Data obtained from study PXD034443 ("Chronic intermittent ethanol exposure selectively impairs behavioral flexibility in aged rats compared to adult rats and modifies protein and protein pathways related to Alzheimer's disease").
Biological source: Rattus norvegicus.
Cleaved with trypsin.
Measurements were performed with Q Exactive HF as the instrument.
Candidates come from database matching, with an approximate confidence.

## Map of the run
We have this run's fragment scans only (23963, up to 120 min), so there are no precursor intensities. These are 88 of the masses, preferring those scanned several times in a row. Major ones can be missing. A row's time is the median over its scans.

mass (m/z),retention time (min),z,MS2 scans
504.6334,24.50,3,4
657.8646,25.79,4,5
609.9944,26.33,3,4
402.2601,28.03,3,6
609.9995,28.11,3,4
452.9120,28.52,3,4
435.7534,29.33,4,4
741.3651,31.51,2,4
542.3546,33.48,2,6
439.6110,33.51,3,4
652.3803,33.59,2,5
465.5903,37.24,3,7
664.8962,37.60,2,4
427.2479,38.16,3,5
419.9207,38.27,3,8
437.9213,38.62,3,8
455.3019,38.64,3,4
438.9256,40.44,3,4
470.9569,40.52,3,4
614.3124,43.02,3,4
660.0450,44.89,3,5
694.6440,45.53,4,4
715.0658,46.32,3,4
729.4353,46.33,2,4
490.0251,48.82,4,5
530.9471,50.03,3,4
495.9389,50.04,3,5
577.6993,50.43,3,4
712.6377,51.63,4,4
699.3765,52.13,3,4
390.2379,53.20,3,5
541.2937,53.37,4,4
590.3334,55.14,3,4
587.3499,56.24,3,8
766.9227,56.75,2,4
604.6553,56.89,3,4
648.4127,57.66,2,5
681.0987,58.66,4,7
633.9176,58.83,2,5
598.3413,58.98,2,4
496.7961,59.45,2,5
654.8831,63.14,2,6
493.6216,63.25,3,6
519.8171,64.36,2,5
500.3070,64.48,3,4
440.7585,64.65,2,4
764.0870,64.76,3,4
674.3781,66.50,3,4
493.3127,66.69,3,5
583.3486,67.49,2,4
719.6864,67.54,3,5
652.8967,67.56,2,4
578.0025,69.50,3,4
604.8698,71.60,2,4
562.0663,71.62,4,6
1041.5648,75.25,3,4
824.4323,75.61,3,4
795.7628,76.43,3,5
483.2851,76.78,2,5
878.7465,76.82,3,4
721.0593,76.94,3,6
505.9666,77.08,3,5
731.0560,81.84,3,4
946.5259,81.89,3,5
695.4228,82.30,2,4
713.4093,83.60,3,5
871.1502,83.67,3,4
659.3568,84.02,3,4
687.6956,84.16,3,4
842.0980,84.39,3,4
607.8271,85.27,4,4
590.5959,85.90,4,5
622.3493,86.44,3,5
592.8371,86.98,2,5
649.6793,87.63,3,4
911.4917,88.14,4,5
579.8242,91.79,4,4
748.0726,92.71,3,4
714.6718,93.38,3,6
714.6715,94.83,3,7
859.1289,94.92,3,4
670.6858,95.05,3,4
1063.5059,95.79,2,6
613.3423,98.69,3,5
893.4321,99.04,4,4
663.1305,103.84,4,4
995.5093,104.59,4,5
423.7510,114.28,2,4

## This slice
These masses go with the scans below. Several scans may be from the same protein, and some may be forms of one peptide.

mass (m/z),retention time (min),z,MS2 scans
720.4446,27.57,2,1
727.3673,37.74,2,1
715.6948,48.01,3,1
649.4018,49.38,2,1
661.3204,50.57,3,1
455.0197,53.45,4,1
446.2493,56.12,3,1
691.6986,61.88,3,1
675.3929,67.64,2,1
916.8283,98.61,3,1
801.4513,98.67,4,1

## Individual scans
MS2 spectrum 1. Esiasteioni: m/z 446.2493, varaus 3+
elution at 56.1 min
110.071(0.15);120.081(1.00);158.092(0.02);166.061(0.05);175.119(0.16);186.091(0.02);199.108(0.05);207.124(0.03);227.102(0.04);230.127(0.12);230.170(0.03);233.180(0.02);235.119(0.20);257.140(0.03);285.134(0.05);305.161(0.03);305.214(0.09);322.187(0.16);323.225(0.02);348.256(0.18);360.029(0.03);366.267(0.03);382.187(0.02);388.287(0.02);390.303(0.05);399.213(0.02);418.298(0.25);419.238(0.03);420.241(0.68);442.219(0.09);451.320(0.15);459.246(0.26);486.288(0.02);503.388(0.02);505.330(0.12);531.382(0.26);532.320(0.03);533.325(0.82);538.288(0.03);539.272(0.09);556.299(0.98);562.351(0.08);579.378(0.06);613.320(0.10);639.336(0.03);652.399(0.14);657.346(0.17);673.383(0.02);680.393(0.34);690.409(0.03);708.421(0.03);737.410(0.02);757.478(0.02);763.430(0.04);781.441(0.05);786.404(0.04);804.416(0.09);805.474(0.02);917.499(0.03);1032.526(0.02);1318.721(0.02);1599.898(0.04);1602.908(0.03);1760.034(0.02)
Interpreted peaks: y1 +R 175.119 | y2 +F 322.187 | y3 +H 459.246 | y3²⁺ 230.127 | y4 +P 556.299 | y5 +T 657.346 | y6 +F 804.416 | y7 +L 917.499 | b1 +(+304.21)-D 420.241 | b2 +L 533.325 | b3 +F 680.393 | b4 +T 781.441 | y1-NH3 158.092 | y2-NH3 305.161 | y3-NH3 442.219 | y4-H2O 538.288 | y4-NH3 539.272 | y5-H2O 639.336 | y6-H2O 786.404 | b4-H2O 763.430 | a2 505.330 | a3 652.399 | TP internal 199.108 | PH-CO internal 207.124 | PH internal 235.119 | HF-CO internal 257.140 | HF internal 285.134 | PHF internal 382.187 | imm. H 110.071 | imm. F 120.081 | whole tag 305.214
Potential peptides: {"(+304.21)-DLFTPHFR": "99%"}

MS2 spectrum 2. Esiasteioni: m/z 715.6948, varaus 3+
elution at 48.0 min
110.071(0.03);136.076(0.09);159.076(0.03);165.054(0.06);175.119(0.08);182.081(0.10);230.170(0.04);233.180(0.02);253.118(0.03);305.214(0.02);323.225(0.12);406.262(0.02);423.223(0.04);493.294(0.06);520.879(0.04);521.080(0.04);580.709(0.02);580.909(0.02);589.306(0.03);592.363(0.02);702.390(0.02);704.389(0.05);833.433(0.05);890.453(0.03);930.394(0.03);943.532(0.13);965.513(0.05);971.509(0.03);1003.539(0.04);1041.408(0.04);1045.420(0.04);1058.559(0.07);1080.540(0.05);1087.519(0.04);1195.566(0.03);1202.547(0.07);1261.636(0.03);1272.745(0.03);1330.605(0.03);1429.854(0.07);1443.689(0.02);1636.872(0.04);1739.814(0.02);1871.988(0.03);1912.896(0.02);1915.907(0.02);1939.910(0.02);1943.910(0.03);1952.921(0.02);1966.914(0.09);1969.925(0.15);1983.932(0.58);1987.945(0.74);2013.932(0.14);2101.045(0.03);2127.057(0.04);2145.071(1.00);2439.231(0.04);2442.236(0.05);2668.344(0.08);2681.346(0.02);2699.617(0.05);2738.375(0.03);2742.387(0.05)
Interpreted peaks: y1 +R 175.119 | y6 589.306 | y7 +I 702.390 | y9 +QL 943.532 | y10 +D 1058.559 | y11 +D(+21.98) 1195.566 | y16 1739.814 | b1 +(+304.21)-T 406.262 | b2 +S 493.294 | b3 +V 592.363 | b7 1087.519 | b8 +D 1202.547 | b9 +Q 1330.605 | b10 +L 1443.689 | parent 2145.071 | whole tag 305.214
Potential peptides: {"(+304.21)-TSVQTEDDQLIAGQSAR with a sodium ion in place of a proton (+21.982 Da) (unlocalised)": "40%"}

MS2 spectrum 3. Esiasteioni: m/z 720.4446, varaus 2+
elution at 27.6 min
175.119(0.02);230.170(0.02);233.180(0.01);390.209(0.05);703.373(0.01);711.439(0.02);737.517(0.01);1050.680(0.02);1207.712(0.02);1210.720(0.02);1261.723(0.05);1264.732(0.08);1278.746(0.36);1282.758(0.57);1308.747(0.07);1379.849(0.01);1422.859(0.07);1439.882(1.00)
Interpreted peaks: y1 +R 175.119 | y4 +AGS 390.209 | y7 +IAE 703.373 | b1 +(+304.21)-K(+304.21) 737.517 | b4 +IAE 1050.680 | parent-H2O²⁺ 711.439 | parent 1439.882
Potential peptides: {"(+304.21)-K(+304.21)IAEAGSR": "90%"}

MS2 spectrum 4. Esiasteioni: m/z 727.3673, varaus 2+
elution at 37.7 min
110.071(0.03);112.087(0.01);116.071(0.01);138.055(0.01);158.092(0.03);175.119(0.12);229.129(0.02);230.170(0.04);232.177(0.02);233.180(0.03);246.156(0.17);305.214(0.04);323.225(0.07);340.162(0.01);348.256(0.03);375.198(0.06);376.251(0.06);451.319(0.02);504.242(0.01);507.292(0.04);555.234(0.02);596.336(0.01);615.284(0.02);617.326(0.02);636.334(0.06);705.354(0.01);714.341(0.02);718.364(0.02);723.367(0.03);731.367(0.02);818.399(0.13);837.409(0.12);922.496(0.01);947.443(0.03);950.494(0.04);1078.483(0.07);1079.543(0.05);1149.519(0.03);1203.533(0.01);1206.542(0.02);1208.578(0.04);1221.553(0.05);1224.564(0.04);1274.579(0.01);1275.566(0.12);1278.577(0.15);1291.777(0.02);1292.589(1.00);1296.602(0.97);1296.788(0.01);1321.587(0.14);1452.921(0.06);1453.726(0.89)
Interpreted peaks: y1 +R 175.119 | y2 +A 246.156 | y3 +E 375.198 | y4 +E 504.242 | y5 +L 617.326 | y6 +N 731.367 | y7 +S 818.399 | y8 +E 947.443 | y9 +M 1078.483 | b1 +(+304.21)-A 376.251 | b2 +M 507.292 | b3 +E 636.334 | b4 +S 723.367 | b5 +N 837.409 | b6 +L 950.494 | b7 +E 1079.543 | b8 +E 1208.578 | y1-NH3 158.092 | y2-NH3 229.129 | y6-NH3 714.341 | b4-H2O 705.354 | a1 348.256 | a6 922.496 | parent-H2O²⁺ 718.364 | parent 1453.726 | imm. R-NH3 112.087 | whole tag 305.214
Potential peptides: {"(+304.21)-AMESNLEEAR": "99%"}

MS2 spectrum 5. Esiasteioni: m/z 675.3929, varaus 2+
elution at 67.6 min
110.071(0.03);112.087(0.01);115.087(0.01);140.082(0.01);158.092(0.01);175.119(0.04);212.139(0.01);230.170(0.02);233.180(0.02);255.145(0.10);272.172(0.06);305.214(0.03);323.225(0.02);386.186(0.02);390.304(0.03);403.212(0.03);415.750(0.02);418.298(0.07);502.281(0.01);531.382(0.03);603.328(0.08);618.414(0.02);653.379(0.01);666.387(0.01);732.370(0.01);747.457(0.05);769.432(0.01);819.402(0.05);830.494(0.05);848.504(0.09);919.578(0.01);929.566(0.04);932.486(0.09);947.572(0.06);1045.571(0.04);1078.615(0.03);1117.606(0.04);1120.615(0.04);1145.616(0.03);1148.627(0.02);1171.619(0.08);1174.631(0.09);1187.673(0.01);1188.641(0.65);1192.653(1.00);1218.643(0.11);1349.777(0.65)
Interpreted peaks: y1 +R 175.119 | y2 +P 272.172 | y3 +M 403.212 | y4 +V 502.281 | y5 +T 603.328 | y6 +E 732.370 | y7 +S 819.402 | y8 +L 932.486 | b1 +(+304.21)-L 418.298 | b2 +L 531.382 | b3 +S 618.414 | b4 +E 747.457 | b5 +T 848.504 | b6 +V 947.572 | b7 +M 1078.615 | y1-NH3 158.092 | y2-NH3 255.145 | y3-NH3 386.186 | b5-H2O 830.494 | b6-H2O 929.566 | a1 390.304 | a6 919.578 | parent-H2O²⁺ 666.387 | parent 1349.777 | imm. R-NH3 112.087 | whole tag 305.214
Potential peptides: {"(+304.21)-LLSETVMPR": "99%"}

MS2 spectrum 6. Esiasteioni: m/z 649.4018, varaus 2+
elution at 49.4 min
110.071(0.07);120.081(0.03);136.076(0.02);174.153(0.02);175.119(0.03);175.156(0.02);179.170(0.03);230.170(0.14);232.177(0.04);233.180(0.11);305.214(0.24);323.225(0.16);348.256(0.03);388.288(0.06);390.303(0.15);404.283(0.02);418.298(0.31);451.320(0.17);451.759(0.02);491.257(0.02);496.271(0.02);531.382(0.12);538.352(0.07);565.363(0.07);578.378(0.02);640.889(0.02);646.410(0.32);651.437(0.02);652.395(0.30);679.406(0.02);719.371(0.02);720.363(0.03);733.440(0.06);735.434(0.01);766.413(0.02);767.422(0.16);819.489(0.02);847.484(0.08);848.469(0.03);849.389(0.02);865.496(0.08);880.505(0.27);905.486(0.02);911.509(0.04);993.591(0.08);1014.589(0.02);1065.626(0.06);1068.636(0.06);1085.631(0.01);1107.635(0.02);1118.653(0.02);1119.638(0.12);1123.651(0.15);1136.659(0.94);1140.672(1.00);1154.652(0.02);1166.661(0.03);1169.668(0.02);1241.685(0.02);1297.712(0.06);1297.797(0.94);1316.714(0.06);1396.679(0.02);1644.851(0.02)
Interpreted peaks: y1 +K(+304.21) 451.320 | y3 +GG 565.363 | y6 +SDL 880.505 | b1 +(+304.21)-L 418.298 | b4 +SDL 733.440 | b6 +GG 847.484 | a1 390.303 | a6 819.489 | parent-NH3²⁺ 640.889 | parent 1297.797 | whole tag 305.214
Potential peptides: {"(+304.21)-LSDLGGK(+304.21)": "50%"}

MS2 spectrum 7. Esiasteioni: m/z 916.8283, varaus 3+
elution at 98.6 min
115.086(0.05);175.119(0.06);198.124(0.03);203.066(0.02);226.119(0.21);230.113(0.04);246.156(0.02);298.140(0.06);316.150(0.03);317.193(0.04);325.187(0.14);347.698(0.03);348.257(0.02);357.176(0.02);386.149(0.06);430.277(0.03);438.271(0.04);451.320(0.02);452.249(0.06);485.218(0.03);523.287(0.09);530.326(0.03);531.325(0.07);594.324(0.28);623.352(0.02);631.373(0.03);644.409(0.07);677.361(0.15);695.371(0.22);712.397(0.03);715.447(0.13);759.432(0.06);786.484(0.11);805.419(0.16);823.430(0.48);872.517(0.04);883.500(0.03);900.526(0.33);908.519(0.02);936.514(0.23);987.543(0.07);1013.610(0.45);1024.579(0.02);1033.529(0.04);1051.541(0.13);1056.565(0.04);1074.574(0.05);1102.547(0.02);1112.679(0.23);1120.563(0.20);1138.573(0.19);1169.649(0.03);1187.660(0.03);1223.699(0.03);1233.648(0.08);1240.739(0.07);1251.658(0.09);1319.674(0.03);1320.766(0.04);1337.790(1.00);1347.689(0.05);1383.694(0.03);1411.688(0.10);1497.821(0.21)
Interpreted peaks: y1 +R 175.119 | y2 +A 246.156 | y3 +A 317.193 | y4 +L 430.277 | y5 +T 531.325 | y6 +L 644.409 | y7 +A 715.447 | y8 +A 786.484 | y9 +N 900.526 | y10 +I 1013.610 | y11 +V 1112.679 | y12 +Q 1240.739 | y13 +P 1337.790 | y14 +C(+57.02) 1497.821 | b1 +(+304.21)-M(+15.99) 452.249 | b2 +A 523.287 | b3 +A 594.324 | b4 +T 695.371 | b5 +Q 823.430 | b6 +I 936.514 | b7 +D 1051.541 | b8 +S 1138.573 | b9 +L 1251.658 | b10 +C(+57.02) 1411.688 | y9-NH3 883.500 | y12-NH3 1223.699 | y13-NH3 1320.766 | b3-CH4SO 530.326 | b4-CH4SO 631.373 | b4-H2O 677.361 | b5-CH4SO 759.432 | b5-H2O 805.419 | b6-CH4SO 872.517 | b7-CH4SO 987.543 | b7-H2O 1033.529 | b8-CH4SO 1074.574 | b8-H2O 1120.563 | b9-CH4SO 1187.660 | b9-H2O 1233.648 | b10-CH4SO 1347.689 | a6 908.519 | a10 1383.694 | PQ-CO internal 198.124 | DS internal 203.066 | PQ internal 226.119 | TQ internal 230.113 | IDS-H2O internal 298.140 | IDS internal 316.150 | PQV internal 325.187 | QID internal 357.176 | C(+57.02)PQ internal 386.149 | PQVI internal 438.271 | C(+57.02)PQV internal 485.218 | PQVINA internal 623.352
Potential peptides: {"(+304.21)-M(+15.99)AATQIDSLC(+57.02)PQVINAALTLAAR": "99%"}

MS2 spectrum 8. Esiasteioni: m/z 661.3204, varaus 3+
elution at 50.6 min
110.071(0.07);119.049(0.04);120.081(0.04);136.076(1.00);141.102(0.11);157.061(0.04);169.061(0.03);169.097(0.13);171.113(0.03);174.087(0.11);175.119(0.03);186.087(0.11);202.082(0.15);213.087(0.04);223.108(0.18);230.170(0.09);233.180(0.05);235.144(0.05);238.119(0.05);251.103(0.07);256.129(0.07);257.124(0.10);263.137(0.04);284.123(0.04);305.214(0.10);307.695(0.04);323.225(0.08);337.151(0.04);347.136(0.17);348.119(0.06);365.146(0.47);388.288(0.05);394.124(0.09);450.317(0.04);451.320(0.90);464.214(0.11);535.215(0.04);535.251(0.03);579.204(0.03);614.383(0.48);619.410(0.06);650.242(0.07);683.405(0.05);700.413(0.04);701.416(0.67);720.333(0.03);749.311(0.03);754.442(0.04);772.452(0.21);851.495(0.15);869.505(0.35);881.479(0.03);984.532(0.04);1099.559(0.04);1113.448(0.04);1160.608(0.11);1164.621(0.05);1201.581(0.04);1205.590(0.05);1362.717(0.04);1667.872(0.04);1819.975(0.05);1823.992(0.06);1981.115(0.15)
Interpreted peaks: y1 +K(+304.21) 451.320 | y2 +Y 614.383 | y2²⁺ 307.695 | y3 +S 701.416 | y4 +A 772.452 | y5 +P 869.505 | y6 +D 984.532 | y7 +D 1099.559 | b2 +NS 202.082 | b3 +Y 365.146 | b4 +V 464.214 | b5 +A 535.251 | b7 +GQ 720.333 | b10 +YDD 1113.448 | y3-H2O 683.405 | y4-H2O 754.442 | y5-H2O 851.495 | b3-H2O 347.136 | b3-NH3 348.119 | a2 174.087 | a3 337.151 | PA-CO internal 141.102 | PA internal 169.097 | VA internal 171.113 | GQ internal 186.087 | DP internal 213.087 | SY-CO internal 223.108 | YV-CO internal 235.144 | PAS-H2O internal 238.119 | SY internal 251.103 | PAS internal 256.129 | AGQ internal 257.124 | YV internal 263.137 | DPA internal 284.123 | YDD internal 394.124 | imm. Y 136.076 | whole tag 305.214
Potential peptides: {"NSYVAGQYDDPASYK(+304.21)": "99%"}

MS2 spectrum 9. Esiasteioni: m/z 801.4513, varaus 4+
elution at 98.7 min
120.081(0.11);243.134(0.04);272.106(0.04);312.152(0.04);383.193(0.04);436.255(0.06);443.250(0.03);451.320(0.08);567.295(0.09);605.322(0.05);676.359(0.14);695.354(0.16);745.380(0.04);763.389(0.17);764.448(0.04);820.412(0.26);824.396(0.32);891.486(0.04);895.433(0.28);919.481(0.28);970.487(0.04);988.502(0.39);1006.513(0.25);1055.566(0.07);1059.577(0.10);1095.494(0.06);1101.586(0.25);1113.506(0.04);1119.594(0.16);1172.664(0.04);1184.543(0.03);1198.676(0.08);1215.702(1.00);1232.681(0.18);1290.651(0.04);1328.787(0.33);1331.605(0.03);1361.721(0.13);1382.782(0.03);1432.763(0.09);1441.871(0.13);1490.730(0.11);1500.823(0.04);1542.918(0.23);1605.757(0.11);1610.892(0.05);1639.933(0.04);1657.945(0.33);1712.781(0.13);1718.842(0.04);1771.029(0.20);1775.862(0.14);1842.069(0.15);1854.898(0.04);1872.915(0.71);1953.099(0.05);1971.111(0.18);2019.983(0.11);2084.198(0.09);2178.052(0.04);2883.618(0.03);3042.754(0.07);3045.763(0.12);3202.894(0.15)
Interpreted peaks: y1 +K(+304.21) 451.320 | y4 +PTD 764.448 | y8 1215.702 | y9 +L 1328.787 | y10 +I 1441.871 | y11 +T 1542.918 | y12 +D 1657.945 | y13 +L 1771.029 | y14 +A 1842.069 | y15 +E 1971.111 | y16 +L 2084.198 | b3 +(+304.21)-EGN 605.322 | b4 +A 676.359 | b5 +S 763.389 | b6 +G 820.412 | b7 +V 919.481 | b8 +S 1006.513 | b9 +L 1119.594 | b10 +L 1232.681 | b11 +E 1361.721 | b12 +A 1432.763 | y8-NH3 1198.676 | y12-H2O 1639.933 | y15-H2O 1953.099 | b5-H2O 745.380 | b8-H2O 988.502 | b9-H2O 1101.586 | a7 891.486 | LE internal 243.134 | SLLE internal 443.250
Potential peptides: {"(+304.21)-EGNASGVSLLEALDTILPPTRPTDK(+304.21)": "99%"}

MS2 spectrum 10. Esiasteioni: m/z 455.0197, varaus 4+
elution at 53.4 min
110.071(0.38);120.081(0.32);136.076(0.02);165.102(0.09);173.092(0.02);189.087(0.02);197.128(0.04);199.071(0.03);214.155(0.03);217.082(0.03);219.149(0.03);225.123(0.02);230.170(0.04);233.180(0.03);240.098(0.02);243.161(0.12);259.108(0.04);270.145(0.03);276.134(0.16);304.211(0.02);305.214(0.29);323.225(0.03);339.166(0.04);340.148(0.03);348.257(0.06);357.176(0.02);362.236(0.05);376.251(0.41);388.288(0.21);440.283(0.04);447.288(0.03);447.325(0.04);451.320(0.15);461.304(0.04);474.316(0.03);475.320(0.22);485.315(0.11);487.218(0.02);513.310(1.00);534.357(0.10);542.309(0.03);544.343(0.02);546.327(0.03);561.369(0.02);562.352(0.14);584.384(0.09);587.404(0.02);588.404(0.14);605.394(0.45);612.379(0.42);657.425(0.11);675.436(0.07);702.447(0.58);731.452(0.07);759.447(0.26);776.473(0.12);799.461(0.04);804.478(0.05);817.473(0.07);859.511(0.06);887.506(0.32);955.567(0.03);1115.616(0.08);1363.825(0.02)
Interpreted peaks: y1 +K(+304.21) 451.320 | y2 +T(-18.01) 534.357 | y3 +A 605.394 | y4 +P 702.447 | y5 +D 817.473 | b1 +(+304.21)-A 376.251 | b2 +H 513.310 | b3 +V 612.379 | b4 +F 759.447 | b5 +Q 887.506 | b7 +ID 1115.616 | y5-H2O 799.461 | a1 348.257 | a2 485.315 | a3 584.384 | a4 731.452 | a5 859.511 | FQ internal 276.134 | QID internal 357.176 | imm. H 110.071 | imm. F 120.081 | whole tag 305.214
Potential peptides: {"(+304.21)-AHVFQIDPAT(-18.01)K(+304.21)": "90%"}

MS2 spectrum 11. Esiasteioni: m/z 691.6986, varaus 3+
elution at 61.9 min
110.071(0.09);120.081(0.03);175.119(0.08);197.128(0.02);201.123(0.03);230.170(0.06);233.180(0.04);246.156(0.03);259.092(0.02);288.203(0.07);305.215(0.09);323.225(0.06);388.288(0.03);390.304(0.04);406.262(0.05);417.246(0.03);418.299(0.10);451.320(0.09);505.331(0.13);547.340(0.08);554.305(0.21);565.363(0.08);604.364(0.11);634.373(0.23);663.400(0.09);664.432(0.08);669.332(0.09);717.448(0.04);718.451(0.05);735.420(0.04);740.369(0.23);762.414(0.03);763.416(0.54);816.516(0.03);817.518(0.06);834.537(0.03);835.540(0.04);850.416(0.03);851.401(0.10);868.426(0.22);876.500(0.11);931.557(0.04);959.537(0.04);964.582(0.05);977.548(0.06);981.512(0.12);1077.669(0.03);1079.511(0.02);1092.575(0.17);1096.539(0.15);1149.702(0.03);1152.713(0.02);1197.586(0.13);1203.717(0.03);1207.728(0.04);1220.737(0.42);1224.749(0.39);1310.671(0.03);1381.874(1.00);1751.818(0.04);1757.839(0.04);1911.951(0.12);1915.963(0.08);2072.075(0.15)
Interpreted peaks: y1 +R 175.119 | y2 +L 288.203 | y3 +E 417.246 | y4 +H 554.305 | y5 +D 669.332 | y6 +A 740.369 | y7 +Q 868.426 | y8 +L 981.512 | y9 +D 1096.539 | y10 +T 1197.586 | y11 +L 1310.671 | b1 +(+304.21)-T 406.262 | b2 +V 505.331 | b3 +E 634.373 | b4 +E 763.416 | b5 +L 876.500 | b6 +T 977.548 | b7 +D 1092.575 | y7-H2O 850.416 | y7-NH3 851.401 | y9-NH3 1079.511 | b6-H2O 959.537 | a4 735.420 | EE internal 259.092 | imm. H 110.071 | whole tag 305.215
Potential peptides: {"(+304.21)-TVEELTDLQADHELR": "99%"}

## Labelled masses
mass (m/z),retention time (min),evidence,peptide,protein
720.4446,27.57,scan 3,(+304.21)-K(+304.21)IAEAGSR,Ctnna2
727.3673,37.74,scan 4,(+304.21)-AMESNLEEAR,Homer3
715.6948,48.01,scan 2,(+304.21)-TSVQTEDDQLIAGQSAR with a sodium ion in place of a proton (+21.982 Da); the site is not settled (only a guess),"Ctnna2, if the peptide is right"
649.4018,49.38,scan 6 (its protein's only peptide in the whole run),(+304.21)-LSDLGGK(+304.21) (uncertain),"RCG44871 (A6I4S2), if the peptide is right (rests on one peptide)"
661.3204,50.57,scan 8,NSYVAGQYDDPASYK(+304.21),G6pdx
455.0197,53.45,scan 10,(+304.21)-AHVFQIDPAT(-18.01)K(+304.21),Homer3
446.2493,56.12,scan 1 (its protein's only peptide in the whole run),(+304.21)-DLFTPHFR,Svop (rests on one peptide)
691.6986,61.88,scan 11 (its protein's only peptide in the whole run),(+304.21)-TVEELTDLQADHELR,Cfap418 (rests on one peptide)
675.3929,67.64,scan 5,(+304.21)-LLSETVMPR,Ctnna2
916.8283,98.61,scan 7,(+304.21)-M(+15.99)AATQIDSLC(+57.02)PQVINAALTLAAR,Ctnna2
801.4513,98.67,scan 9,(+304.21)-EGNASGVSLLEALDTILPPTRPTDK(+304.21),Eef1a2

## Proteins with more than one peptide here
- Scans 3, 5 and 7: 3 peptides of Catenin alpha-2 (Ctnna2, A0ABK0LEF9). These scans cover residues 463-485, 589-597 and 760-767 of its 918 residues. Scan 2 may belong here too.
- Scans 4 and 10: 2 peptides of Homer protein homolog 3 (Homer3, Q9Z2X5). These scans cover residues 14-24 and 310-319 of its 358 residues.